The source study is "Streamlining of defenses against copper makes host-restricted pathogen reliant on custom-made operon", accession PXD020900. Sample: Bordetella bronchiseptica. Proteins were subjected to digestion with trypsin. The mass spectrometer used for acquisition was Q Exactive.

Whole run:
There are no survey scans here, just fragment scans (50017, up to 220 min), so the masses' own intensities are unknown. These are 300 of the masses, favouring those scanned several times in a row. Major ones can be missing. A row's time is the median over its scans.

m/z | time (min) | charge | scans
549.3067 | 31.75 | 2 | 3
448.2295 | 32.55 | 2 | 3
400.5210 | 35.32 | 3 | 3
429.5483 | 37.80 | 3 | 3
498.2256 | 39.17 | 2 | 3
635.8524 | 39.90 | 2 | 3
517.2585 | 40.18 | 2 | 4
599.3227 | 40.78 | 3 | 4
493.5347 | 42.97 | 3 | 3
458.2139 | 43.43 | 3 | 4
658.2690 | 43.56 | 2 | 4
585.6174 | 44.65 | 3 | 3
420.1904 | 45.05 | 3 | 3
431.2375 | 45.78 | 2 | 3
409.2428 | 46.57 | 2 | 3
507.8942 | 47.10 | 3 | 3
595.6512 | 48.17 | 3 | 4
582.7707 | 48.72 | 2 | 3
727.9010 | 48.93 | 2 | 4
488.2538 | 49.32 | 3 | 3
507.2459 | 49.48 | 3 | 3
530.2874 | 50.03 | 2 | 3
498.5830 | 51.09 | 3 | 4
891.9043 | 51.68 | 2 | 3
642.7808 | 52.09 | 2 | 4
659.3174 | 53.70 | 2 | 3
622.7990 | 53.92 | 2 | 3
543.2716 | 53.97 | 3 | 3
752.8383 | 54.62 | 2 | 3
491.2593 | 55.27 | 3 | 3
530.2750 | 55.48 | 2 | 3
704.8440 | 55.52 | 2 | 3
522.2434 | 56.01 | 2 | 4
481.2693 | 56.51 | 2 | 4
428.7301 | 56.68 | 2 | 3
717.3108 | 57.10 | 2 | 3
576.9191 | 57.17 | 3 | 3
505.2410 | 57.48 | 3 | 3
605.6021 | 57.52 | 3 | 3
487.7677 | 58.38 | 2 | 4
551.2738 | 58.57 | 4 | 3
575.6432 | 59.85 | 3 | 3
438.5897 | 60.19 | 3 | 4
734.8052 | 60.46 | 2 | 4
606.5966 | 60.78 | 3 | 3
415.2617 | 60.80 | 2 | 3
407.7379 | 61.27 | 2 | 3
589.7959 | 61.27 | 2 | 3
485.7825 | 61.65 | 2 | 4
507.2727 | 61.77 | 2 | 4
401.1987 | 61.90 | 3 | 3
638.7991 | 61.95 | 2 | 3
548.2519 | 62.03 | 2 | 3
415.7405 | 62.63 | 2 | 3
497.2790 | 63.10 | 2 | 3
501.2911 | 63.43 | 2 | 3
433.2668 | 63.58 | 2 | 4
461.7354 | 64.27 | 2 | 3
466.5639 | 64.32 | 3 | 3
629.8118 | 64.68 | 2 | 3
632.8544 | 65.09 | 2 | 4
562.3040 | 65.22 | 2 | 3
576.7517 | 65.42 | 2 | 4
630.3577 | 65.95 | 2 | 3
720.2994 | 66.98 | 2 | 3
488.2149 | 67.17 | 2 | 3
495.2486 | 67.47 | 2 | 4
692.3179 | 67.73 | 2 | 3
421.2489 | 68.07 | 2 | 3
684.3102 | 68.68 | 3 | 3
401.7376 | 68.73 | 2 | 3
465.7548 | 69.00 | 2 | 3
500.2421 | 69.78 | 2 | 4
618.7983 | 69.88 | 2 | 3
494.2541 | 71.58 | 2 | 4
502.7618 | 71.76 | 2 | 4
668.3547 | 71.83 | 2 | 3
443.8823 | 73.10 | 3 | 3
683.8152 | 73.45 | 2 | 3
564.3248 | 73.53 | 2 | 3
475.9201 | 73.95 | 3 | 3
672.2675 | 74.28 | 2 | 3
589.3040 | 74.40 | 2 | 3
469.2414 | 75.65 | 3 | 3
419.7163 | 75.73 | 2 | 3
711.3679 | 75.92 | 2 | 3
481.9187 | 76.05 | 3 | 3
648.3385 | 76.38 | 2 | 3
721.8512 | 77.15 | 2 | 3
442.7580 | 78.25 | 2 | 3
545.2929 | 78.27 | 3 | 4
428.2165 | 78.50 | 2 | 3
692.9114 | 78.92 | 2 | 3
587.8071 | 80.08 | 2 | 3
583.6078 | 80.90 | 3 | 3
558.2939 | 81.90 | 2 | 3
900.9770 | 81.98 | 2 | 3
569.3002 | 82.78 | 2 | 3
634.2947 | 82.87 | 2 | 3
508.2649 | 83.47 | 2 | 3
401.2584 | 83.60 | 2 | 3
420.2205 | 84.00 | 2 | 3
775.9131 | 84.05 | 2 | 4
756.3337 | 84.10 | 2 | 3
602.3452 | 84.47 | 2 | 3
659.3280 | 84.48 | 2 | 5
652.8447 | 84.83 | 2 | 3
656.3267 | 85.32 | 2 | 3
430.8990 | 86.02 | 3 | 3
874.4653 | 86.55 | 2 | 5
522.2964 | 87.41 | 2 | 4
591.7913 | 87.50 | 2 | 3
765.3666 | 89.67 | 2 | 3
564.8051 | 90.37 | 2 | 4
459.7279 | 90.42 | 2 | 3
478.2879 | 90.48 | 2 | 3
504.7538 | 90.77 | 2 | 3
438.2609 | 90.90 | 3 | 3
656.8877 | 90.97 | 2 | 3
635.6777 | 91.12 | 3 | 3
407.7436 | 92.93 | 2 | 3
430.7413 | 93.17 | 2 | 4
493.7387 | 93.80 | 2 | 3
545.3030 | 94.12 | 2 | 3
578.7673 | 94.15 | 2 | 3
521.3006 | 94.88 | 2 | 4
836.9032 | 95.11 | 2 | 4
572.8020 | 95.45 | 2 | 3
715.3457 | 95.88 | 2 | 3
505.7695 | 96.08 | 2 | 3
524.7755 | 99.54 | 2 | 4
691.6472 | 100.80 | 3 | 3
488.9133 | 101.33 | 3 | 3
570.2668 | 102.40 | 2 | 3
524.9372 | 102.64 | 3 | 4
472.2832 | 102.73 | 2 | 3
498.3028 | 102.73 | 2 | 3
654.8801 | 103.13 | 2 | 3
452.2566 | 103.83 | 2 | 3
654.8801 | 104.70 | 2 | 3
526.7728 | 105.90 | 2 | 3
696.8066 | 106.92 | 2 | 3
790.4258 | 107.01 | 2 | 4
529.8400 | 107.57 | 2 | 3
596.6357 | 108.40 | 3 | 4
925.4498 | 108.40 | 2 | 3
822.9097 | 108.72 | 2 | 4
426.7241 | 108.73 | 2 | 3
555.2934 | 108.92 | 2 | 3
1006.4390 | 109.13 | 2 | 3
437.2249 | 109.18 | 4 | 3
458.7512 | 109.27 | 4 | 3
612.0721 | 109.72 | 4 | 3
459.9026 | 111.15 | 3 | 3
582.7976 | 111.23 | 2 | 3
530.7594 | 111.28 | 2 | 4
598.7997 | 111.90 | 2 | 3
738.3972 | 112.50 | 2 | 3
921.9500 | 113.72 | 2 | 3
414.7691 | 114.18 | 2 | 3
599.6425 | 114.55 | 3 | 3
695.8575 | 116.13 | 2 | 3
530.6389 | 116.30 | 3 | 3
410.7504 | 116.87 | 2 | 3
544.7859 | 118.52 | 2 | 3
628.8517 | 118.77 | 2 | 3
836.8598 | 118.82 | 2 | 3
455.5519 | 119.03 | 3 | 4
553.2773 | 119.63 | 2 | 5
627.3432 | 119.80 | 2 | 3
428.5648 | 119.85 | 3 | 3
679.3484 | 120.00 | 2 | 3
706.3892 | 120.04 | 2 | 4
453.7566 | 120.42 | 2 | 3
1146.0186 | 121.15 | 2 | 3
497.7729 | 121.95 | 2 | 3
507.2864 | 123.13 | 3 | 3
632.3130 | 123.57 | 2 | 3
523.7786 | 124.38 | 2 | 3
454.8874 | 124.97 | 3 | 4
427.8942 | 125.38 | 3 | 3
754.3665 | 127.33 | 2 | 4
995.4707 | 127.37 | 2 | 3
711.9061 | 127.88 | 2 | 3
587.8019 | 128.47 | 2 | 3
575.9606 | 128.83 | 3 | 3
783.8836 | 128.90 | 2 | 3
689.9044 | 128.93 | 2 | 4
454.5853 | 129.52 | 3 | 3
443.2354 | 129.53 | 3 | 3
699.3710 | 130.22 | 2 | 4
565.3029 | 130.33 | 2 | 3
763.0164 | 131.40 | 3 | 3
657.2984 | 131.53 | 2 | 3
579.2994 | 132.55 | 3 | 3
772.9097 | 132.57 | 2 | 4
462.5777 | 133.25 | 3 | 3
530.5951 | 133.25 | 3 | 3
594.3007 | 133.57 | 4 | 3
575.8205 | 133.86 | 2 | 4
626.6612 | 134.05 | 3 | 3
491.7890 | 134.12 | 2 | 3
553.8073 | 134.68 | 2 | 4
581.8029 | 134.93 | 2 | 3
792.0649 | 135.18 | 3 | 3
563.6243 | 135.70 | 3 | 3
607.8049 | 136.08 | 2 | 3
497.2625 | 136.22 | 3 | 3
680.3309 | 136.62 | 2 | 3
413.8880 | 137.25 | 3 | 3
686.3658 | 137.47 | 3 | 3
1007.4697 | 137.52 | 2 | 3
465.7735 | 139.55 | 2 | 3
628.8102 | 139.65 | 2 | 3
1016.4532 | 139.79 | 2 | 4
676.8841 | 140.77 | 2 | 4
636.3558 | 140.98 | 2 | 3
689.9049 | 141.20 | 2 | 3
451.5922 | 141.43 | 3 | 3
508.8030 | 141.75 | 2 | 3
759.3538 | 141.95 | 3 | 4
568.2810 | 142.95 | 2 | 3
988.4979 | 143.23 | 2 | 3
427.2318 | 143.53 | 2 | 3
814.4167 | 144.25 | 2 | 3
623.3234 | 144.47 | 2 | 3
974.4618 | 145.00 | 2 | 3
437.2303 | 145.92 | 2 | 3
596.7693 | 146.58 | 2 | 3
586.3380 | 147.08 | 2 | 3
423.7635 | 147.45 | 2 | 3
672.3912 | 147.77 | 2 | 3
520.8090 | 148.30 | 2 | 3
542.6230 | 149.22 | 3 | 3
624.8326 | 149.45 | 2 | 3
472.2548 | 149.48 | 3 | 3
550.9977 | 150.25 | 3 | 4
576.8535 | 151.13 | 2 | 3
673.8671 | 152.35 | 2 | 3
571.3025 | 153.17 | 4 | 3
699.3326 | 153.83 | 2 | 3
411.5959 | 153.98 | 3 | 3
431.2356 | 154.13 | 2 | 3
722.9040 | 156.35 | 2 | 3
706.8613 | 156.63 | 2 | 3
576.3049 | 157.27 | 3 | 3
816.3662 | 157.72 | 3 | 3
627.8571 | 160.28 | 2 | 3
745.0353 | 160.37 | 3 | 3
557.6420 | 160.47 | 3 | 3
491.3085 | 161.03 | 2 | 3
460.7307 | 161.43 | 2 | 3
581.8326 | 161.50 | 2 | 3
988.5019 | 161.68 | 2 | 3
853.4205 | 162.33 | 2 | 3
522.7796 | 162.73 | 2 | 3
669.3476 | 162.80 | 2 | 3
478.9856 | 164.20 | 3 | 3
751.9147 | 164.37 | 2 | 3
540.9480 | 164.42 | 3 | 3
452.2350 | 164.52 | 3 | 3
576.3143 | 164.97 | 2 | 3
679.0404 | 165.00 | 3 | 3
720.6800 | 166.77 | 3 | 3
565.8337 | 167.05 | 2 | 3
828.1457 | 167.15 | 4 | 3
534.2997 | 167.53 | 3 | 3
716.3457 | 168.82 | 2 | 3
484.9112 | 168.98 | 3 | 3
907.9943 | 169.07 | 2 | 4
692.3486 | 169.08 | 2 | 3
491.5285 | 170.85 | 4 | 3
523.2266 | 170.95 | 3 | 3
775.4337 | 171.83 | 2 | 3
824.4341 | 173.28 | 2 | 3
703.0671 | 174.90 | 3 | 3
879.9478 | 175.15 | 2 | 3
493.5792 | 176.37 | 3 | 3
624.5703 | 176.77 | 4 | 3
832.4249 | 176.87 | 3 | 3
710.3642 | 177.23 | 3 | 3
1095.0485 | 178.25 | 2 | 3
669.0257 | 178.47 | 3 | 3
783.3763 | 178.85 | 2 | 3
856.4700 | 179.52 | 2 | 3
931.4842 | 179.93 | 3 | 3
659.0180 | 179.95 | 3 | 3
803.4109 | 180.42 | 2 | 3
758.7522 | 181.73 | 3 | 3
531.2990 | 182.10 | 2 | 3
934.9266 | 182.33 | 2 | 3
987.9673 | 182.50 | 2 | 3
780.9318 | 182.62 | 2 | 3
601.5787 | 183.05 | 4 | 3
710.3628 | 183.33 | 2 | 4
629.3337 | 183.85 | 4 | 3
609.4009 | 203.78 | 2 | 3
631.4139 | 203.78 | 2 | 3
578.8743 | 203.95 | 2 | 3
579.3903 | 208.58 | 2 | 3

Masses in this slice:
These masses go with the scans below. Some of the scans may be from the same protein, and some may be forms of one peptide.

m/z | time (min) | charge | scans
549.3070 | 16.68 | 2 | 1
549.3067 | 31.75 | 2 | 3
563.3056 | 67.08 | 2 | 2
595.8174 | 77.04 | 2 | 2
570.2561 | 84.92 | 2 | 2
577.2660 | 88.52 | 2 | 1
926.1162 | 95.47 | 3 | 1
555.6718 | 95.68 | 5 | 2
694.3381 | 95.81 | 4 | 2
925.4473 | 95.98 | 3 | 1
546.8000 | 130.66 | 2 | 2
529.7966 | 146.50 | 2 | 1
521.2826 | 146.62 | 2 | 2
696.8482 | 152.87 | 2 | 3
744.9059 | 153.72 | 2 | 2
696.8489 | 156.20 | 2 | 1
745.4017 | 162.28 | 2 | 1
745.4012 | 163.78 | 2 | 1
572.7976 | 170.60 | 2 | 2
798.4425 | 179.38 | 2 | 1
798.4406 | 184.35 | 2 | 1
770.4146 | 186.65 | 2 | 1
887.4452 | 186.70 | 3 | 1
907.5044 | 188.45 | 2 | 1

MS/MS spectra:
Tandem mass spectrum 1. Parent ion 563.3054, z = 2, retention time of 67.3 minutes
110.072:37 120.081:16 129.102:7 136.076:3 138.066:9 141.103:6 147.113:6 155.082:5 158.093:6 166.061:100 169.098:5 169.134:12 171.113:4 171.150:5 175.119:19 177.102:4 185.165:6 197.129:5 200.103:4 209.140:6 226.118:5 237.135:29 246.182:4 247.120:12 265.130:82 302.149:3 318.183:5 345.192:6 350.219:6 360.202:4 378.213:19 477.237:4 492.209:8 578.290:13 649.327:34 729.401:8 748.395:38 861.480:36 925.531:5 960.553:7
Peptide candidates: {"(fo)-HVIVATGSSAR": "85%", "another sequence or form": "15%"}
Ions assigned:
m/z 110.072: Imm-H
m/z 138.066: a1+
m/z 158.093: y1-NH3+
m/z 166.061: b1+
m/z 171.113: VA internal
m/z 175.119: y1+
m/z 237.135: a2+
m/z 247.120: b2-H2O+
m/z 265.130: b2+
m/z 350.219: a3+
m/z 360.202: b3-H2O+
m/z 378.213: b3+
m/z 477.237: y5+
m/z 578.290: y6+
m/z 649.327: y7+
m/z 748.395: y8+
m/z 861.480: y9+
m/z 960.553: y10+

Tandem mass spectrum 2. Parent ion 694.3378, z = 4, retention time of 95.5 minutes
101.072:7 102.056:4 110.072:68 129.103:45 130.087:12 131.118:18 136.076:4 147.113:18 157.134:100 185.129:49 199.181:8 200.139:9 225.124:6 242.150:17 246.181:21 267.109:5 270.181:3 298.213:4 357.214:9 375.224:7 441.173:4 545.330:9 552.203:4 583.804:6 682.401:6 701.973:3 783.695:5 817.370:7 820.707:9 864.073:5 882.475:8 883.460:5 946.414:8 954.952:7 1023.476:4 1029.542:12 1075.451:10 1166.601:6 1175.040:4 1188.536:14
Peptide candidates: {"ALLQSSEHYEQANHHFAEHGIEVK": "99%"}
Ions assigned:
m/z 101.072: Imm-Q
m/z 102.056: Imm-E
m/z 110.072: Imm-H
m/z 129.103: y1-H2O+
m/z 130.087: y1-NH3+
m/z 136.076: Imm-Y
m/z 147.113: y1+
m/z 157.134: a2+
m/z 185.129: b2+
m/z 242.150: LQ internal
m/z 246.181: y2+
m/z 267.109: EH internal
m/z 298.213: b3+
m/z 357.214: y3-H2O+
m/z 375.224: y3+
m/z 441.173: SSEH internal
m/z 545.330: y5+
m/z 583.804: y10++
m/z 783.695: y20+++
m/z 864.073: y22+++
m/z 882.475: y8+
m/z 954.952: y16++
m/z 1023.476: y17++
m/z 1029.542: y9+
m/z 1166.601: y10+
m/z 1175.040: y20++
Probable co-eluting peptide: AKLEEFC(cam)AYTR (2+, m/z 694.34): b2+ 200.139, y6+ 817.370, y7+ 946.414, y8+ 1075.451, y9+ 1188.536

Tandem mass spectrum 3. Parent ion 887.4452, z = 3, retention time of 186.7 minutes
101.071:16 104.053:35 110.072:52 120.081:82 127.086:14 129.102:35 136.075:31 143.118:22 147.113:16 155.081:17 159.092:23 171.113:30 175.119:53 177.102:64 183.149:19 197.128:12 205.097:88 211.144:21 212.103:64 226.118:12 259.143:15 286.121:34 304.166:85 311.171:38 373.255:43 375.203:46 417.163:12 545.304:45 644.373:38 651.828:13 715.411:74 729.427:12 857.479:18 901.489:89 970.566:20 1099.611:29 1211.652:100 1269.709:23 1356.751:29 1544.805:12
Peptide candidates: {"GFVAVDEDC(cam)KTNLPNVWAVGDVVR": "90%"}
Ions assigned:
m/z 120.081: Imm-F
m/z 143.118: VA-CO internal
m/z 159.092: Imm-W
m/z 171.113: VA internal
m/z 175.119: y1+
m/z 177.102: a2+
m/z 183.149: LP-CO internal
m/z 205.097: b2+
m/z 211.144: LP internal
m/z 212.103: PN internal
m/z 304.166: b3+
m/z 311.171: PNV internal
m/z 373.255: y3+
m/z 375.203: b4+
m/z 545.304: y5+
m/z 644.373: y6+
m/z 715.411: y7+
m/z 901.489: y8+
m/z 1211.652: y11+

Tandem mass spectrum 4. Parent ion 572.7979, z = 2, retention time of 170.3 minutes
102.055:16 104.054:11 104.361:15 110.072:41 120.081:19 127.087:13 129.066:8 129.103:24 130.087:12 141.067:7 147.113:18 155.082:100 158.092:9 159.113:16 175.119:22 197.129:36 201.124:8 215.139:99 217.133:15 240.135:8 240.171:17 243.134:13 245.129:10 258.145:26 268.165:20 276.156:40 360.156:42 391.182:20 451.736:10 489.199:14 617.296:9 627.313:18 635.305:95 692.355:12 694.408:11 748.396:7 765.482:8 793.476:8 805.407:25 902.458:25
Peptide candidates: {"ELPGLPFDEK": "99%"}
Ions assigned:
m/z 102.055: a1+
m/z 120.081: Imm-F
m/z 127.087: PG-CO internal
m/z 129.103: y1-H2O+
m/z 130.087: y1-NH3+
m/z 147.113: y1+
m/z 155.082: PG internal
m/z 215.139: a2+
m/z 217.133: PF-CO internal
m/z 243.134: b2+
m/z 245.129: PF internal
m/z 258.145: y2-H2O+
m/z 268.165: LPG internal
m/z 276.156: y2+
m/z 360.156: PFD internal
m/z 391.182: y3+
m/z 451.736: y8++
m/z 489.199: PFDE internal
m/z 617.296: y5-H2O+
m/z 627.313: PGLPFD internal
m/z 635.305: y5+
m/z 748.396: y6+
m/z 805.407: y7+
m/z 902.458: y8+

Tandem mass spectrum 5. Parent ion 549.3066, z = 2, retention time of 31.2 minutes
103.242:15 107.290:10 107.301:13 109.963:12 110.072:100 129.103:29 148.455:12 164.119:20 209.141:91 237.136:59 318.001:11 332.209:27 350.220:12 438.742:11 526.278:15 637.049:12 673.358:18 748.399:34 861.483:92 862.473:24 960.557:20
Against scan 1, the neutral mass is about 28.00 Da lighter. The peaks in common include that scan's y8+, y9+ and y10+. Moved by the same mass: scan 1's b2+ to 237.136, b3+ to 350.220.
Peptide candidates: {"HVIVATGSSAR": "90%"}
Ions assigned:
m/z 110.072: Imm-H
m/z 209.141: a2+
m/z 237.136: b2+
m/z 332.209: b3-H2O+
m/z 350.220: b3+
m/z 748.399: y8+
m/z 861.483: y9+
m/z 960.557: y10+

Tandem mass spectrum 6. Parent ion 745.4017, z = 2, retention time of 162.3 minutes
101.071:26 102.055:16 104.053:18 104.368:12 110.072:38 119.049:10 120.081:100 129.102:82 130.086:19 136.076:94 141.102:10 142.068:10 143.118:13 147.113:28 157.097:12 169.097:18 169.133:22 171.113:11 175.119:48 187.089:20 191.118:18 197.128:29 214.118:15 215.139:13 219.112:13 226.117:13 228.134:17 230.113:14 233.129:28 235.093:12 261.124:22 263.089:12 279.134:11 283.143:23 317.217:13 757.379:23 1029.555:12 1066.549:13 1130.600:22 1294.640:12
Peptide candidates: {"VPYTGGLN(deam)AEAVGLK": "70%", "another sequence or form": "30%"}
Ions assigned:
m/z 102.055: Imm-E
m/z 129.102: y1-H2O+
m/z 130.086: y1-NH3+
m/z 136.076: Imm-Y
m/z 147.113: y1+
m/z 169.133: a2+
m/z 197.128: b2+
m/z 228.134: GGL internal
m/z 317.217: y3+
m/z 1029.555: y11+
m/z 1130.600: y12+

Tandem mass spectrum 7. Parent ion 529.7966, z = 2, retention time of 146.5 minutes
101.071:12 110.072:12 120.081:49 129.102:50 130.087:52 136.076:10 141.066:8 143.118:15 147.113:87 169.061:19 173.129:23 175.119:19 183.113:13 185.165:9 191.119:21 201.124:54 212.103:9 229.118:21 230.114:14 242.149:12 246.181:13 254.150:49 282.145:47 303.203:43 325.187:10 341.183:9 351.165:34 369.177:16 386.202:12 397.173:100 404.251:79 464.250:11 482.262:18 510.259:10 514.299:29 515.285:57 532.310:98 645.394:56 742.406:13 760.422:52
Peptide candidates: {"QGLDIQTGVK": "99%"}
Ions assigned:
m/z 101.071: a1+
m/z 129.102: y1-H2O+
m/z 130.087: y1-NH3+
m/z 147.113: y1+
m/z 169.061: b2-NH3+
m/z 201.124: LD-CO internal
m/z 212.103: QT-H2O internal
m/z 229.118: LD internal
m/z 230.114: QT internal
m/z 242.149: IQ internal
m/z 246.181: y2+
m/z 282.145: b3-NH3+
m/z 303.203: y3+
m/z 386.202: QTGV internal
m/z 397.173: b4-NH3+
m/z 404.251: y4+
m/z 510.259: b5-NH3+
m/z 514.299: y5-H2O+
m/z 515.285: y5-NH3+
m/z 532.310: y5+
m/z 645.394: y6+
m/z 742.406: y7-H2O+
m/z 760.422: y7+

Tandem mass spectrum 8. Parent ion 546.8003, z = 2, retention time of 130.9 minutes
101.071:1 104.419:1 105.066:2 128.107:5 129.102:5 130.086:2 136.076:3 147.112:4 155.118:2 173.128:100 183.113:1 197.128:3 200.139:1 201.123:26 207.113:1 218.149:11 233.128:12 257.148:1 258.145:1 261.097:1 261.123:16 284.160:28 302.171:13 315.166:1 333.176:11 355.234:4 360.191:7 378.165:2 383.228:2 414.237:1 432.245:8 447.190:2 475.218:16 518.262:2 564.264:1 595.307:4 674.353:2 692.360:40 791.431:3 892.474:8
Peptide candidates: {"SITVPYVDAK": "99%"}
Ions assigned:
m/z 129.102: y1-H2O+
m/z 130.086: y1-NH3+
m/z 136.076: Imm-Y
m/z 147.112: y1+
m/z 173.128: a2+
m/z 183.113: b2-H2O+
m/z 197.128: VP internal
m/z 200.139: y2-H2O+
m/z 201.123: b2+
m/z 218.149: y2+
m/z 233.128: PY-CO internal
m/z 261.123: PY internal
m/z 284.160: b3-H2O+
m/z 302.171: b3+
m/z 315.166: y3-H2O+
m/z 333.176: y3+
m/z 360.191: VPY internal
m/z 378.165: YVD internal
m/z 383.228: b4-H2O+
m/z 414.237: y4-H2O+
m/z 432.245: y4+
m/z 475.218: PYVD internal
m/z 595.307: y5+
m/z 674.353: y6-H2O+
m/z 692.360: y6+
m/z 791.431: y7+
m/z 892.474: y8+

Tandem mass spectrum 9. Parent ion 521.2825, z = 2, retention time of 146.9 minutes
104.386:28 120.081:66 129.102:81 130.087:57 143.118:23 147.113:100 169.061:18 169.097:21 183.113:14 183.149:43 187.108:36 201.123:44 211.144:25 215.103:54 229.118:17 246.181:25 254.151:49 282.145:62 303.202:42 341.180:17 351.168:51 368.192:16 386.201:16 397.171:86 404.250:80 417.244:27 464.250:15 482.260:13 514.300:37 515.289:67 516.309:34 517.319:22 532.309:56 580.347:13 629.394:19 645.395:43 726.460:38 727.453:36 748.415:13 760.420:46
Relative to scan 7, the neutral mass is about 17.03 Da lighter. The peaks in common include that scan's y1+, y2+, y3+, y4+, y5+, y6+ and y7+.
Peptide candidates: {"(pyro)-QGLDIQTGVK": "99%"}
Ions assigned:
m/z 129.102: y1-H2O+
m/z 130.087: y1-NH3+
m/z 147.113: y1+
m/z 169.061: b2+
m/z 201.123: LD-CO internal
m/z 229.118: LD internal
m/z 246.181: y2+
m/z 254.151: a3+
m/z 282.145: b3+
m/z 303.202: y3+
m/z 386.201: QTGV internal
m/z 397.171: b4+
m/z 404.250: y4+
m/z 514.300: y5-H2O+
m/z 532.309: y5+
m/z 645.395: y6+
m/z 760.420: y7+

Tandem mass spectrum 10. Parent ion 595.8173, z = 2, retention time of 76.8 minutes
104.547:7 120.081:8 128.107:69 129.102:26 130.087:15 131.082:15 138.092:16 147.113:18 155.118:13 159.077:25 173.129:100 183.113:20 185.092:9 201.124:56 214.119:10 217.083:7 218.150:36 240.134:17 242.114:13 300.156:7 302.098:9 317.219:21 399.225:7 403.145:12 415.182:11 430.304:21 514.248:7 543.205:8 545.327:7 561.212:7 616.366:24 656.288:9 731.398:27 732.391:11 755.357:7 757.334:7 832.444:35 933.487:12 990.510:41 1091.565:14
Peptide candidates: {"VTGTTDADLVAK": "99%"}
Ions assigned:
m/z 129.102: y1-H2O+
m/z 130.087: y1-NH3+
m/z 131.082: TG-CO internal
m/z 147.113: y1+
m/z 159.077: TG internal
m/z 173.129: a2+
m/z 183.113: b2-H2O+
m/z 201.124: b2+
m/z 217.083: TD internal
m/z 218.150: y2+
m/z 240.134: b3-H2O+
m/z 300.156: ADL internal
m/z 302.098: DAD internal
m/z 317.219: y3+
m/z 399.225: ADLV internal
m/z 403.145: TDAD internal
m/z 415.182: DADL internal
m/z 430.304: y4+
m/z 545.327: y5+
m/z 616.366: y6+
m/z 731.398: y7+
m/z 832.444: y8+
m/z 933.487: y9+
m/z 990.510: y10+
m/z 1091.565: y11+

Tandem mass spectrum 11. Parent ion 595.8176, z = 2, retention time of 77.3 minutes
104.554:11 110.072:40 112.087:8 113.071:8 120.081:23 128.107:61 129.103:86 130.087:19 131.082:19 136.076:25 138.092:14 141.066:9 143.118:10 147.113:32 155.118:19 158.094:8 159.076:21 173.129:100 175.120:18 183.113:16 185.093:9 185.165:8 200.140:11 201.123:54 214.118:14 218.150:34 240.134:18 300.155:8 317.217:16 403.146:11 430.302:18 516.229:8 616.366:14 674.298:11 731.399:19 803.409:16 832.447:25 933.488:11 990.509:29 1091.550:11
The same precursor as scan 10. Shared peaks include that scan's y3+, y4+, y6+, y7+, y8+, y9+, y10+ and y11+.
Peptide candidates: {"VTGTTDADLVAK": "99%"}
Ions assigned:
m/z 129.103: y1-H2O+
m/z 130.087: y1-NH3+
m/z 131.082: TG-CO internal
m/z 141.066: TG-H2O internal
m/z 147.113: y1+
m/z 159.076: TG internal
m/z 173.129: a2+
m/z 183.113: b2-H2O+
m/z 200.140: y2-H2O+
m/z 201.123: b2+
m/z 218.150: y2+
m/z 240.134: b3-H2O+
m/z 300.155: ADL internal
m/z 317.217: y3+
m/z 403.146: TDAD internal
m/z 430.302: y4+
m/z 616.366: y6+
m/z 731.399: y7+
m/z 832.447: y8+
m/z 933.488: y9+
m/z 990.509: y10+
m/z 1091.550: y11+

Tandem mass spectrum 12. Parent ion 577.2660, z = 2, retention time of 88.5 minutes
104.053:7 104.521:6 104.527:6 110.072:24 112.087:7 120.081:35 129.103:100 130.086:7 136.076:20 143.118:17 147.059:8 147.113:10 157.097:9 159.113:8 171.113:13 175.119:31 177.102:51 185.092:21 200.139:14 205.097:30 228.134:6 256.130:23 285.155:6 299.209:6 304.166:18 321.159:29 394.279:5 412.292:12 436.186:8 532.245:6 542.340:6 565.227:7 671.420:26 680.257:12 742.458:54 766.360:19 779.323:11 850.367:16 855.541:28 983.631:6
Peptide candidates: {"GFVAVDEDC(pam)K": "90%"}
Ions assigned:
m/z 120.081: Imm-F
m/z 129.103: y1-H2O+
m/z 130.086: y1-NH3+
m/z 147.113: y1+
m/z 177.102: a2+
m/z 205.097: b2+
m/z 304.166: b3+
m/z 321.159: y2+
m/z 436.186: y3+
m/z 565.227: y4+
m/z 680.257: y5+
m/z 779.323: y6+
m/z 850.367: y7+

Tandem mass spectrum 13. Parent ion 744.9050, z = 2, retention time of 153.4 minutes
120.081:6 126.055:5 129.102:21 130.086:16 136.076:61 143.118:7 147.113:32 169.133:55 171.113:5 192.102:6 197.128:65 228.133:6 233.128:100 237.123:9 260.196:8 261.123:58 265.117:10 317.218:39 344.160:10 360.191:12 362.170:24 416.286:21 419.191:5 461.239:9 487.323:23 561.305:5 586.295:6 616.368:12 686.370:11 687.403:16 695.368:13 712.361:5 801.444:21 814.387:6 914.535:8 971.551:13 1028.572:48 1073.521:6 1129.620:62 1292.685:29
Peptide candidates: {"VPYTGGLNAEAVGLK": "99%"}
Ions assigned:
m/z 129.102: y1-H2O+
m/z 130.086: y1-NH3+
m/z 136.076: Imm-Y
m/z 143.118: GL-CO internal
m/z 147.113: y1+
m/z 169.133: a2+
m/z 171.113: GL internal
m/z 197.128: b2+
m/z 228.133: LN internal
m/z 233.128: PY-CO internal
m/z 237.123: YT-CO internal
m/z 260.196: y2+
m/z 261.123: PY internal
m/z 265.117: YT internal
m/z 317.218: y3+
m/z 344.160: PYT-H2O internal
m/z 360.191: b3+
m/z 362.170: PYT internal
m/z 416.286: y4+
m/z 419.191: PYTG internal
m/z 461.239: b4+
m/z 487.323: y5+
m/z 616.368: y6+
m/z 686.370: y14-H2O++
m/z 687.403: y7+
m/z 695.368: y14++
m/z 801.444: y8+
m/z 914.535: y9+
m/z 971.551: y10+
m/z 1028.572: y11+
m/z 1073.521: b11+
m/z 1129.620: y12+
m/z 1292.685: y13+

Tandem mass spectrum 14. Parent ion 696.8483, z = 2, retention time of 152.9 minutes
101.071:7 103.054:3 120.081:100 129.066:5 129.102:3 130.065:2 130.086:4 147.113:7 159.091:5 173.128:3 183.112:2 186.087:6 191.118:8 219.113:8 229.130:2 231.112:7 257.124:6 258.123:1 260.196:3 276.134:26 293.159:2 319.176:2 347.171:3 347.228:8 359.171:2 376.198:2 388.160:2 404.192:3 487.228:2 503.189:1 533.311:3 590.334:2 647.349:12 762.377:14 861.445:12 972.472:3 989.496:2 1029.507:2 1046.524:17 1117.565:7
Peptide candidates: {"GAFAGQVDGGWSIK": "99%"}
Ions assigned:
m/z 101.071: a2+
m/z 120.081: Imm-F
m/z 129.066: b2+
m/z 129.102: y1-H2O+
m/z 130.086: y1-NH3+
m/z 147.113: y1+
m/z 159.091: Imm-W
m/z 186.087: GQ internal
m/z 191.118: AF-CO internal
m/z 219.113: AF internal
m/z 257.124: AGQ internal
m/z 258.123: b3-H2O+
m/z 260.196: y2+
m/z 276.134: b3+
m/z 319.176: a4+
m/z 347.171: b4+
m/z 347.228: y3+
m/z 376.198: a5+
m/z 388.160: GGWS internal
m/z 404.192: b5+
m/z 533.311: y4+
m/z 590.334: y5+
m/z 647.349: y6+
m/z 762.377: y7+
m/z 861.445: y8+
m/z 972.472: y9-NH3+
m/z 989.496: y9+
m/z 1029.507: y10-NH3+
m/z 1046.524: y10+
m/z 1117.565: y11+

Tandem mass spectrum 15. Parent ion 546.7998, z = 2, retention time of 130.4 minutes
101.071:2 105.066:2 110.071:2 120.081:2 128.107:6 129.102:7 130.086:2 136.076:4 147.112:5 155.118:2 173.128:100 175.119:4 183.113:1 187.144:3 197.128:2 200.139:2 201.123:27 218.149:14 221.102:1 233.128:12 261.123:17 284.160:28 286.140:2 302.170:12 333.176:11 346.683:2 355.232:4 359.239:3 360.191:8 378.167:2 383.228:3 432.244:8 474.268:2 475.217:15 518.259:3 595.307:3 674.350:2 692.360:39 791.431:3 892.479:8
The same precursor as scan 8. Recurring here: that scan's y1+, y2+, y3+, y4+, y5+, y6+, y7+ and y8+.
Peptide candidates: {"SITVPYVDAK": "99%"}
Ions assigned:
m/z 129.102: y1-H2O+
m/z 130.086: y1-NH3+
m/z 136.076: Imm-Y
m/z 147.112: y1+
m/z 173.128: a2+
m/z 183.113: b2-H2O+
m/z 197.128: VP internal
m/z 200.139: y2-H2O+
m/z 201.123: b2+
m/z 218.149: y2+
m/z 233.128: PY-CO internal
m/z 261.123: PY internal
m/z 284.160: b3-H2O+
m/z 286.140: VDA internal
m/z 302.170: b3+
m/z 333.176: y3+
m/z 346.683: y6++
m/z 360.191: VPY internal
m/z 378.167: YVD internal
m/z 383.228: b4-H2O+
m/z 432.244: y4+
m/z 475.217: PYVD internal
m/z 595.307: y5+
m/z 674.350: y6-H2O+
m/z 692.360: y6+
m/z 791.431: y7+
m/z 892.479: y8+

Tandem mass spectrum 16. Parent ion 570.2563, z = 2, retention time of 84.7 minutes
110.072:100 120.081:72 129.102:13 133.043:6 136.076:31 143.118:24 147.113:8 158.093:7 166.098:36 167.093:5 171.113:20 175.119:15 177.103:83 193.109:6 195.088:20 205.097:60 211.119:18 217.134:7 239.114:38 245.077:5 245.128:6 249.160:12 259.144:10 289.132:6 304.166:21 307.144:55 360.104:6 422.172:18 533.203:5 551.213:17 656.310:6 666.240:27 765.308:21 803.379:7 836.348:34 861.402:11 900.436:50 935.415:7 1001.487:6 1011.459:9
Relative to scan 12, this peptide measures about 14.02 Da lighter. The peaks in common include that scan's b2+, b3+ and y1+. Moved by the same mass: scan 12's y2+ to 307.144, y3+ to 422.172, y4+ to 551.213, y5+ to 666.240, y6+ to 765.308.
Peptide candidates: {"GFVAVDEDC(cam)K": "99%"}
Ions assigned:
m/z 120.081: Imm-F
m/z 129.102: y1-H2O+
m/z 133.043: Imm-C(cam)
m/z 143.118: VA-CO internal
m/z 147.113: y1+
m/z 171.113: VA internal
m/z 177.103: a2+
m/z 205.097: b2+
m/z 245.077: DE internal
m/z 289.132: y2-H2O+
m/z 304.166: b3+
m/z 307.144: y2+
m/z 360.104: DED internal
m/z 422.172: y3+
m/z 533.203: y4-H2O+
m/z 551.213: y4+
m/z 666.240: y5+
m/z 765.308: y6+
m/z 836.348: y7+
m/z 935.415: y8+

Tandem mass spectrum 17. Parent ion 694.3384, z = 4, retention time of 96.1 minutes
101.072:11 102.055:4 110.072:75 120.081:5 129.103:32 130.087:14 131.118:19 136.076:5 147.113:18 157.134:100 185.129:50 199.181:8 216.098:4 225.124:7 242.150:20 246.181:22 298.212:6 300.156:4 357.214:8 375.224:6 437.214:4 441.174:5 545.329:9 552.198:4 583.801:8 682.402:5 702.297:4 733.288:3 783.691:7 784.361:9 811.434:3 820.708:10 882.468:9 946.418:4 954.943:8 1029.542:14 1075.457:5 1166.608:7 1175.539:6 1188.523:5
The same precursor as scan 2. The peaks in common include that scan's y2+, y3+, y5+, y8+, y9+, y10+, y10++ and y20+++.
Peptide candidates: {"ALLQSSEHYEQANHHFAEHGIEVK": "99%"}
Ions assigned:
m/z 101.072: Imm-Q
m/z 102.055: Imm-E
m/z 110.072: Imm-H
m/z 120.081: Imm-F
m/z 129.103: y1-H2O+
m/z 130.087: y1-NH3+
m/z 136.076: Imm-Y
m/z 147.113: y1+
m/z 157.134: a2+
m/z 185.129: b2+
m/z 216.098: QS internal
m/z 242.150: LQ internal
m/z 246.181: y2+
m/z 298.212: b3+
m/z 300.156: GIE internal
m/z 357.214: y3-H2O+
m/z 375.224: y3+
m/z 437.214: EHGI internal
m/z 441.174: SSEH internal
m/z 545.329: y5+
m/z 583.801: y10++
m/z 783.691: y20+++
m/z 811.434: y7+
m/z 882.468: y8+
m/z 1029.542: y9+
m/z 1166.608: y10+

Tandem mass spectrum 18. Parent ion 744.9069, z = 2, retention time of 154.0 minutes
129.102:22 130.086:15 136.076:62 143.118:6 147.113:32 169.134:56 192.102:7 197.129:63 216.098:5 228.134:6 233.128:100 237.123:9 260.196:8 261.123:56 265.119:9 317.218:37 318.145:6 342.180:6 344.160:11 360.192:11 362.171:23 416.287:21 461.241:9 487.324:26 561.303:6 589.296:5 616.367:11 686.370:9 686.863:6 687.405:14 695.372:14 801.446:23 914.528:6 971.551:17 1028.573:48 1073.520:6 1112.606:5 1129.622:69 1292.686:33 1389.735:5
Same precursor as scan 13. The peaks in common include that scan's y7+, y8+, y9+, y10+, y11+, y12+, y13+ and y14++.
Peptide candidates: {"VPYTGGLNAEAVGLK": "99%"}
Ions assigned:
m/z 129.102: y1-H2O+
m/z 130.086: y1-NH3+
m/z 136.076: Imm-Y
m/z 147.113: y1+
m/z 169.134: a2+
m/z 197.129: b2+
m/z 216.098: TGG internal
m/z 228.134: LN internal
m/z 233.128: PY-CO internal
m/z 237.123: YT-CO internal
m/z 260.196: y2+
m/z 261.123: PY internal
m/z 265.119: YT internal
m/z 317.218: y3+
m/z 342.180: b3-H2O+
m/z 344.160: PYT-H2O internal
m/z 360.192: b3+
m/z 362.171: PYT internal
m/z 416.287: y4+
m/z 461.241: b4+
m/z 487.324: y5+
m/z 589.296: PYTGGL internal
m/z 616.367: y6+
m/z 686.370: y14-H2O++
m/z 686.863: y14-NH3++
m/z 687.405: y7+
m/z 695.372: y14++
m/z 801.446: y8+
m/z 914.528: y9+
m/z 971.551: y10+
m/z 1028.573: y11+
m/z 1073.520: b11+
m/z 1129.622: y12+
m/z 1292.686: y13+
m/z 1389.735: y14+

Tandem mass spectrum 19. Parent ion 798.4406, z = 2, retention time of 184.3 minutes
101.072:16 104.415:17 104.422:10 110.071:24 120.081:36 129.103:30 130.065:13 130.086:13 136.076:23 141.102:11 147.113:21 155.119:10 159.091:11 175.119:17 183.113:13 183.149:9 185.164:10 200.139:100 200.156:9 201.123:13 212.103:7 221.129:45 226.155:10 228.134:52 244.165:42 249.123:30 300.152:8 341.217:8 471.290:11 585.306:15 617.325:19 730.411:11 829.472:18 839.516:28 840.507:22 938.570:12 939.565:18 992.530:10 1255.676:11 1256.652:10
Peptide candidates: {"NILSNDGALNIGAVPK": "90%"}
Ions assigned:
m/z 129.103: y1-H2O+
m/z 130.086: y1-NH3+
m/z 147.113: y1+
m/z 200.139: a2+
m/z 226.155: y2-H2O+
m/z 228.134: b2+
m/z 244.165: y2+
m/z 341.217: b3+
m/z 471.290: y5+
m/z 939.565: y10+
m/z 1255.676: y13+

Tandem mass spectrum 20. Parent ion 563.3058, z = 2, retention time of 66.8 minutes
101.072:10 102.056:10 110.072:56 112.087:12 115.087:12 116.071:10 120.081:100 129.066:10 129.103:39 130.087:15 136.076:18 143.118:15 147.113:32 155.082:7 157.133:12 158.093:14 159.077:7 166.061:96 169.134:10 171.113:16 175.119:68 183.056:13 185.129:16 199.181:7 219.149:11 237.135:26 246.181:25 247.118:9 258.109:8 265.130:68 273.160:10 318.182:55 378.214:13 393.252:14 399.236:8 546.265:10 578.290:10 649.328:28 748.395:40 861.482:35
Same precursor as scan 1. The peaks in common include that scan's b1+, b2+, b3+, y1+, y6+, y7+, y8+ and y9+.
Peptide candidates: {"(fo)-HVIVATGSSAR": "85%", "another sequence or form": "15%"}
Ions assigned:
m/z 110.072: Imm-H
m/z 112.087: Imm-R-NH3
m/z 143.118: VA-CO internal
m/z 158.093: y1-NH3+
m/z 159.077: TG internal
m/z 166.061: b1+
m/z 171.113: VA internal
m/z 175.119: y1+
m/z 237.135: a2+
m/z 247.118: b2-H2O+
m/z 265.130: b2+
m/z 378.214: b3+
m/z 578.290: y6+
m/z 649.328: y7+
m/z 748.395: y8+
m/z 861.482: y9+

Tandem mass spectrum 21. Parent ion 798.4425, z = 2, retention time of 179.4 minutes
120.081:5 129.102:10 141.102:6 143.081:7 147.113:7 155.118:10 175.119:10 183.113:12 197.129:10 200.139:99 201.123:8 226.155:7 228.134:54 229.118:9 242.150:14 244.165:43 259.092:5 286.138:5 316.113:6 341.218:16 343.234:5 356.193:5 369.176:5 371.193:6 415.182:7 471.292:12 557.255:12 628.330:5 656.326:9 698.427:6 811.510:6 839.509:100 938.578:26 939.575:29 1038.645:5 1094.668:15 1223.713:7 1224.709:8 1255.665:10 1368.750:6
The same precursor as scan 19, but 5 min earlier. Shared peaks include that scan's b2+, b3+, y1+, y2+, y5+ and y13+.
Peptide candidates: {"NILSNDGALNIGAVPK": "99%"}
Ions assigned:
m/z 129.102: y1-H2O+
m/z 147.113: y1+
m/z 183.113: LS-H2O internal
m/z 197.129: VP internal
m/z 200.139: a2+
m/z 201.123: LS internal
m/z 226.155: y2-H2O+
m/z 228.134: b2+
m/z 242.150: GAL internal
m/z 244.165: y2+
m/z 341.218: b3+
m/z 343.234: y3+
m/z 356.193: GALN internal
m/z 471.292: y5+
m/z 628.330: y13++
m/z 698.427: y7+
m/z 811.510: y8+
m/z 1255.665: y13+
m/z 1368.750: y14+

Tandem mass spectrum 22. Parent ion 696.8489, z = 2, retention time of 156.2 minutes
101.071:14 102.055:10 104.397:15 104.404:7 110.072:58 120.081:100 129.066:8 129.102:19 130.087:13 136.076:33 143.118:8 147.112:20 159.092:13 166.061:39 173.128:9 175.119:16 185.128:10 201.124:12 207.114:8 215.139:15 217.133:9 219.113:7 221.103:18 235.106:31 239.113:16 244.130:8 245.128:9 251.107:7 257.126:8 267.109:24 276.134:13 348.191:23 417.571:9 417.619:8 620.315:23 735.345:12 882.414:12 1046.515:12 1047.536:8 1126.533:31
Same precursor as scan 14, but 3 min later. Recurring here: that scan's b2+, b3+, y1+ and y10+.
Peptide candidates: {"GAFAGQVDGGWSIK": "90%"}
Ions assigned:
m/z 101.071: a2+
m/z 120.081: Imm-F
m/z 129.066: b2+
m/z 129.102: y1-H2O+
m/z 130.087: y1-NH3+
m/z 147.112: y1+
m/z 159.092: Imm-W
m/z 257.126: AGQ internal
m/z 276.134: b3+
m/z 1046.515: y10+

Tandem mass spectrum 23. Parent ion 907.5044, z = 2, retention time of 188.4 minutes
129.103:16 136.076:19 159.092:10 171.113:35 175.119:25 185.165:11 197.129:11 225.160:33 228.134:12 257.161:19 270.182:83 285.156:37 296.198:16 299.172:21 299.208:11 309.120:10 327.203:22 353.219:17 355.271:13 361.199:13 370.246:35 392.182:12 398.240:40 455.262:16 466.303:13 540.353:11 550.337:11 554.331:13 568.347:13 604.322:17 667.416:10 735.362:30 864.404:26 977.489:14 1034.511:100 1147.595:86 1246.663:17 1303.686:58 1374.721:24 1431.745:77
Peptide candidates: {"LGVIGAGVIGLEMGSVWR": "99%"}
Ions assigned:
m/z 159.092: Imm-W
m/z 171.113: b2+
m/z 175.119: y1+
m/z 228.134: AGV internal
m/z 270.182: b3+
m/z 285.156: GAGV internal
m/z 299.172: IGAG internal
m/z 327.203: GVIG internal
m/z 361.199: y2+
m/z 540.353: a7+
m/z 550.337: b7-H2O+
m/z 568.347: b7+
m/z 604.322: y5+
m/z 667.416: b8+
m/z 735.362: y6+
m/z 864.404: y7+
m/z 977.489: y8+
m/z 1034.511: y9+
m/z 1147.595: y10+
m/z 1246.663: y11+
m/z 1303.686: y12+
m/z 1374.721: y13+
m/z 1431.745: y14+

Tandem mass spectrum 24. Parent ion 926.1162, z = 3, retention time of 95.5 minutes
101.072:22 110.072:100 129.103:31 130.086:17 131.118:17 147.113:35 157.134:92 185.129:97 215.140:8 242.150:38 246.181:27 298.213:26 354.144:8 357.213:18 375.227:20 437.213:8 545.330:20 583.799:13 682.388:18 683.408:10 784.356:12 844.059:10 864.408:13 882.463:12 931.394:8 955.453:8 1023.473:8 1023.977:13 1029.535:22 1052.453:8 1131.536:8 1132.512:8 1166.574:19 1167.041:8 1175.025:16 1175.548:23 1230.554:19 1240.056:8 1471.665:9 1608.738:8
Peptide candidates: {"ALLQSSEHYEQANHHFAEHGIEVK isolated at M+2": "98%"}
Ions assigned:
m/z 101.072: Imm-Q
m/z 110.072: Imm-H
m/z 129.103: y1-H2O+
m/z 130.086: y1-NH3+
m/z 147.113: y1+
m/z 157.134: a2+
m/z 185.129: b2+
m/z 242.150: LQ internal
m/z 246.181: y2+
m/z 298.213: b3+
m/z 357.213: y3-H2O+
m/z 375.227: y3+
m/z 437.213: EHGI internal
m/z 545.330: y5+
m/z 583.799: y10++
m/z 682.388: y6+
m/z 864.408: b15-H2O++
m/z 882.463: y8+
m/z 1023.473: y17++
m/z 1023.977: y17++ isotope
m/z 1029.535: y9+
m/z 1131.536: y19++
m/z 1166.574: y10+
m/z 1175.025: y20++
m/z 1230.554: y21-NH3++
m/z 1471.665: b13+
m/z 1608.738: b14+

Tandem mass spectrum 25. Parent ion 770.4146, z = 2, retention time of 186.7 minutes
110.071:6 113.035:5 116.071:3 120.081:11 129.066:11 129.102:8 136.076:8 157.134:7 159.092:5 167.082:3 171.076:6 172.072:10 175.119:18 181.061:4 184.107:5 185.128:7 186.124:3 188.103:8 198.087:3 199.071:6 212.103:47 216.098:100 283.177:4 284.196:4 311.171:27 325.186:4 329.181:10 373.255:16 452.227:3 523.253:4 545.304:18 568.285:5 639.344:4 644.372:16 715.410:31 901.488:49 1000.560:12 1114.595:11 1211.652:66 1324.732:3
Against scan 3, this peptide measures about 1120.50 Da lighter. Recurring here: that scan's y1+, y3+, y5+, y6+, y7+, y8+ and y11+.
Peptide candidates: {"TNLPNVWAVGDVVR": "99%"}
Ions assigned:
m/z 159.092: Imm-W
m/z 175.119: y1+
m/z 184.107: PN-CO internal
m/z 188.103: a2+
m/z 198.087: b2-H2O+
m/z 199.071: b2-NH3+
m/z 212.103: PN internal
m/z 216.098: b2+
m/z 311.171: b3-H2O+
m/z 325.186: NLP internal
m/z 329.181: b3+
m/z 373.255: y3+
m/z 523.253: b5-NH3+
m/z 545.304: y5+
m/z 568.285: PNVWA internal
m/z 639.344: b6+
m/z 644.372: y6+
m/z 715.410: y7+
m/z 901.488: y8+
m/z 1000.560: y9+
m/z 1114.595: y10+
m/z 1211.652: y11+
m/z 1324.732: y12+

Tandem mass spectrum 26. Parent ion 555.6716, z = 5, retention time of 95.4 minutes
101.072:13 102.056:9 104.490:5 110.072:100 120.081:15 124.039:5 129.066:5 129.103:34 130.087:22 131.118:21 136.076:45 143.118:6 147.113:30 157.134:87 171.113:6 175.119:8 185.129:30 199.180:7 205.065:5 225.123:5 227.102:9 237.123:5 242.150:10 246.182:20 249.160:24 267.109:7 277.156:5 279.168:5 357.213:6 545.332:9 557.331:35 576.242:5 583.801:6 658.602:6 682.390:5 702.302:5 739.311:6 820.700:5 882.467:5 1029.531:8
The same neutral mass as scan 2, in a different charge state and at about the same time. The peaks in common include that scan's b2+, y1+, y2+, y5+, y8+, y9+ and y10++.
Peptide candidates: {"ALLQSSEHYEQANHHFAEHGIEVK": "90%"}
Ions assigned:
m/z 101.072: Imm-Q
m/z 102.056: Imm-E
m/z 110.072: Imm-H
m/z 120.081: Imm-F
m/z 129.103: y1-H2O+
m/z 130.087: y1-NH3+
m/z 136.076: Imm-Y
m/z 143.118: GI-CO internal
m/z 147.113: y1+
m/z 157.134: a2+
m/z 171.113: GI internal
m/z 185.129: b2+
m/z 242.150: LQ internal
m/z 246.182: y2+
m/z 267.109: EH internal
m/z 357.213: y3-H2O+
m/z 545.332: y5+
m/z 583.801: y10++
m/z 682.390: y6+
m/z 882.467: y8+
m/z 1029.531: y9+

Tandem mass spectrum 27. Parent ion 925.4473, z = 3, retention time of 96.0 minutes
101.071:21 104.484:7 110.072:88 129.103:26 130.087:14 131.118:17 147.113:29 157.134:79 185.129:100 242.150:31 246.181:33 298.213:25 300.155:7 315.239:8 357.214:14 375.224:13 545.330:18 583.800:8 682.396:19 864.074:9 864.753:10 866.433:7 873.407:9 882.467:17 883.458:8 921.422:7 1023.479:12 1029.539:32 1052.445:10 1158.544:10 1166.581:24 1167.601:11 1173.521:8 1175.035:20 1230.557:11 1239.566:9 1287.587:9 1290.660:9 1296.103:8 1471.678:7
Same neutral mass as scan 26, at another charge. Shared peaks include that scan's b2+, y1+, y2+, y5+, y6+, y8+, y9+ and y10++.
Peptide candidates: {"ALLQSSEHYEQANHHFAEHGIEVK": "99%"}
Ions assigned:
m/z 101.071: Imm-Q
m/z 110.072: Imm-H
m/z 129.103: y1-H2O+
m/z 130.087: y1-NH3+
m/z 147.113: y1+
m/z 157.134: a2+
m/z 185.129: b2+
m/z 242.150: LQ internal
m/z 246.181: y2+
m/z 298.213: b3+
m/z 300.155: GIE internal
m/z 357.214: y3-H2O+
m/z 375.224: y3+
m/z 545.330: y5+
m/z 583.800: y10++
m/z 682.396: y6+
m/z 864.074: y22+++
m/z 866.433: b8+
m/z 873.407: b15++
m/z 882.467: y8+
m/z 1023.479: y17++
m/z 1029.539: y9+
m/z 1158.544: b10+
m/z 1175.035: y20++
m/z 1230.557: y21-NH3++
m/z 1471.678: b13+

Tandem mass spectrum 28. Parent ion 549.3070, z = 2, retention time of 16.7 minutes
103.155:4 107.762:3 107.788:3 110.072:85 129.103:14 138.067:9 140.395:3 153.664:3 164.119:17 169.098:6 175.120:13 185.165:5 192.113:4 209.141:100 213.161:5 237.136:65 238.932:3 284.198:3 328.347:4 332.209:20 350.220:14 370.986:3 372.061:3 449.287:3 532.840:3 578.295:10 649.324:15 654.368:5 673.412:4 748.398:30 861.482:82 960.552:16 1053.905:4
The same precursor as scan 5, but 15 min earlier. Recurring here: scan 5's b2+, b3+, y8+, y9+ and y10+.
Peptide candidates: {"HVIVATGSSAR": "99%"}
Ions assigned:
m/z 110.072: Imm-H
m/z 175.120: y1+
m/z 185.165: VI-CO internal
m/z 209.141: a2+
m/z 213.161: VI internal
m/z 237.136: b2+
m/z 284.198: IVA internal
m/z 332.209: b3-H2O+
m/z 350.220: b3+
m/z 449.287: b4+
m/z 578.295: y6+
m/z 649.324: y7+
m/z 748.398: y8+
m/z 861.482: y9+
m/z 960.552: y10+

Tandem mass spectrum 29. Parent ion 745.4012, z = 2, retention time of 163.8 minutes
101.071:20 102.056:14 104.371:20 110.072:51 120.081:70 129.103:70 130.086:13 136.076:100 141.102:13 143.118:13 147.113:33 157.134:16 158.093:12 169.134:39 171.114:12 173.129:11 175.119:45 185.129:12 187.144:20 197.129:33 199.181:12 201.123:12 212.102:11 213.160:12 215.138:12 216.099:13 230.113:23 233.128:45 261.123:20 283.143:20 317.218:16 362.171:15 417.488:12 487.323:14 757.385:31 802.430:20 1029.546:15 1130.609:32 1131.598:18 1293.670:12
Compared with scan 18, the neutral mass is about 0.99 Da heavier. Shared peaks include that scan's b2+, y1+, y3+ and y5+. Moved by the same mass: that scan's y8+ to 802.430, y12+ to 1130.609, y13+ to 1293.670.
Peptide candidates: {"VPYTGGLN(deam)AEAVGLK": "95%"}
Ions assigned:
m/z 102.056: Imm-E
m/z 129.103: y1-H2O+
m/z 130.086: y1-NH3+
m/z 136.076: Imm-Y
m/z 147.113: y1+
m/z 169.134: a2+
m/z 197.129: b2+
m/z 216.099: TGG internal
m/z 317.218: y3+
m/z 362.171: PYT internal
m/z 487.323: y5+
m/z 802.430: y8+
m/z 1130.609: y12+
m/z 1293.670: y13+

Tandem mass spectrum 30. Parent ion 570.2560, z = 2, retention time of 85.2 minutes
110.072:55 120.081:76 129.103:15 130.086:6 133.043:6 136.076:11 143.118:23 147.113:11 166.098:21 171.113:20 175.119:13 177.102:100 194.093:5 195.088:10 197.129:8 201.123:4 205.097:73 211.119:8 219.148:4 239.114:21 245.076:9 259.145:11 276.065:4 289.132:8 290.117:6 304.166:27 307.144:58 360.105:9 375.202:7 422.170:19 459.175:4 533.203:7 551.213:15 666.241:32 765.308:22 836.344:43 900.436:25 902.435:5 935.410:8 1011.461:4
The same precursor as scan 16. Shared peaks include that scan's y1+, y2+, y3+, y4+, y5+, y6+, y7+ and y8+.
Peptide candidates: {"GFVAVDEDC(cam)K": "99%"}
Ions assigned:
m/z 120.081: Imm-F
m/z 129.103: y1-H2O+
m/z 130.086: y1-NH3+
m/z 133.043: Imm-C(cam)
m/z 143.118: VA-CO internal
m/z 147.113: y1+
m/z 171.113: VA internal
m/z 177.102: a2+
m/z 205.097: b2+
m/z 245.076: DE internal
m/z 276.065: DC(cam) internal
m/z 289.132: y2-H2O+
m/z 290.117: y2-NH3+
m/z 304.166: b3+
m/z 307.144: y2+
m/z 360.105: DED internal
m/z 375.202: b4+
m/z 422.170: y3+
m/z 459.175: VDED internal
m/z 533.203: y4-H2O+
m/z 551.213: y4+
m/z 666.241: y5+
m/z 765.308: y6+
m/z 836.344: y7+
m/z 935.410: y8+

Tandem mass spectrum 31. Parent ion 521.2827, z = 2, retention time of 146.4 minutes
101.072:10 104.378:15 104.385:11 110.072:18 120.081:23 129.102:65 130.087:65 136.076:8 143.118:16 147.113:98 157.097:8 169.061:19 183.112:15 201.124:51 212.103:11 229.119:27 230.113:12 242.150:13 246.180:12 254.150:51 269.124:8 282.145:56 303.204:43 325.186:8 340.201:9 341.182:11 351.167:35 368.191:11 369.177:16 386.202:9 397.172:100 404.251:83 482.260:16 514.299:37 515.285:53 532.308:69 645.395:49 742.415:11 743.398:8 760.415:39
Same precursor as scan 9. Recurring here: scan 9's b4+, y1+, y2+, y3+, y4+, y5+, y6+ and y7+.
Peptide candidates: {"(pyro)-QGLDIQTGVK": "99%"}
Ions assigned:
m/z 101.072: Imm-Q
m/z 129.102: y1-H2O+
m/z 130.087: y1-NH3+
m/z 147.113: y1+
m/z 157.097: GV internal
m/z 169.061: b2+
m/z 201.124: LD-CO internal
m/z 212.103: QT-H2O internal
m/z 229.119: LD internal
m/z 230.113: QT internal
m/z 242.150: IQ internal
m/z 246.180: y2+
m/z 254.150: a3+
m/z 282.145: b3+
m/z 303.204: y3+
m/z 369.177: a4+
m/z 386.202: QTGV internal
m/z 397.172: b4+
m/z 404.251: y4+
m/z 514.299: y5-H2O+
m/z 515.285: y5-NH3+
m/z 532.308: y5+
m/z 645.395: y6+
m/z 742.415: y7-H2O+
m/z 743.398: y7-NH3+
m/z 760.415: y7+

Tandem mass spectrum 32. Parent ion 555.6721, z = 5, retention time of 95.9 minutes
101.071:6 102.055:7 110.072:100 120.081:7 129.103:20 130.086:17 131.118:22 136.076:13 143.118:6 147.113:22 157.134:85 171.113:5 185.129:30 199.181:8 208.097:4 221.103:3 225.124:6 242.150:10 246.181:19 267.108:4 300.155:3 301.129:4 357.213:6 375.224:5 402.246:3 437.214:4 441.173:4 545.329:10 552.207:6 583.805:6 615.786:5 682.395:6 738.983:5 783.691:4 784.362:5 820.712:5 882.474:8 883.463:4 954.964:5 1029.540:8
Same neutral mass as scan 17, at another charge and at about the same time. Shared peaks include scan 17's y1+, y2+, y3+, y5+, y8+, y9+, y10++ and y20+++.
Peptide candidates: {"ALLQSSEHYEQANHHFAEHGIEVK": "90%"}
Ions assigned:
m/z 101.071: Imm-Q
m/z 102.055: Imm-E
m/z 110.072: Imm-H
m/z 120.081: Imm-F
m/z 129.103: y1-H2O+
m/z 130.086: y1-NH3+
m/z 136.076: Imm-Y
m/z 143.118: GI-CO internal
m/z 147.113: y1+
m/z 157.134: a2+
m/z 171.113: GI internal
m/z 185.129: b2+
m/z 242.150: LQ internal
m/z 246.181: y2+
m/z 267.108: EH internal
m/z 300.155: GIE internal
m/z 301.129: HY internal
m/z 357.213: y3-H2O+
m/z 375.224: y3+
m/z 437.214: EHGI internal
m/z 441.173: SSEH internal
m/z 545.329: y5+
m/z 583.805: y10++
m/z 682.395: y6+
m/z 783.691: y20+++
m/z 882.474: y8+
m/z 954.964: y16++
m/z 1029.540: y9+

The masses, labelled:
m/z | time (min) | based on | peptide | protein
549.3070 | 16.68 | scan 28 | HVIVATGSSAR | odhL
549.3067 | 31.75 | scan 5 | HVIVATGSSAR | odhL
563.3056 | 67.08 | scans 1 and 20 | (fo)-HVIVATGSSAR | odhL
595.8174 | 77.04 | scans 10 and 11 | VTGTTDADLVAK | odhL
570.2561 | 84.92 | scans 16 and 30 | GFVAVDEDC(cam)K | odhL
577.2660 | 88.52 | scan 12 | GFVAVDEDC(pam)K | odhL
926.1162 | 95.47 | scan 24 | ALLQSSEHYEQANHHFAEHGIEVK isolated at M+2 | odhL
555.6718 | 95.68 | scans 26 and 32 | ALLQSSEHYEQANHHFAEHGIEVK | odhL
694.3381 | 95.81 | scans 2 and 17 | ALLQSSEHYEQANHHFAEHGIEVK | odhL
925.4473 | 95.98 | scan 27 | ALLQSSEHYEQANHHFAEHGIEVK | odhL
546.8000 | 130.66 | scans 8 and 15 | SITVPYVDAK | odhL
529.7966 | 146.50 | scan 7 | QGLDIQTGVK | odhL
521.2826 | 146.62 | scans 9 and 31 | (pyro)-QGLDIQTGVK | odhL
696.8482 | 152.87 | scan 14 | GAFAGQVDGGWSIK | odhL
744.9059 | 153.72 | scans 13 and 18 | VPYTGGLNAEAVGLK | odhL
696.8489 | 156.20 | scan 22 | GAFAGQVDGGWSIK | odhL
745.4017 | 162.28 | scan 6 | VPYTGGLN(deam)AEAVGLK (uncertain) | odhL, if the peptide is right
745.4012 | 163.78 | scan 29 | VPYTGGLN(deam)AEAVGLK | odhL
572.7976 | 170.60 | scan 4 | ELPGLPFDEK | odhL
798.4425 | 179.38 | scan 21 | NILSNDGALNIGAVPK | odhL
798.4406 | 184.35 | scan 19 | NILSNDGALNIGAVPK | odhL
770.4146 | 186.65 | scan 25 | TNLPNVWAVGDVVR | odhL
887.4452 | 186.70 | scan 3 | GFVAVDEDC(cam)KTNLPNVWAVGDVVR | odhL
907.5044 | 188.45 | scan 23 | LGVIGAGVIGLEMGSVWR | odhL

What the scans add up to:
- Scans 1, 2, 3, 4, 5, 7, 8, 9, 10, 11, 12, 13, 14, 15, 16, 17, 18, 19, 20, 21, 22, 23, 24, 25, 26, 27, 28, 29, 30, 31 and 32: 13 peptides of Dihydrolipoyl dehydrogenase (odhL, A0A0H3LSC3). These scans cover residues 59-82, 122-184, 186-203, 237-246, 256-265, 283-297 and 302-325 of its 475 residues. Scan 6 may belong here too.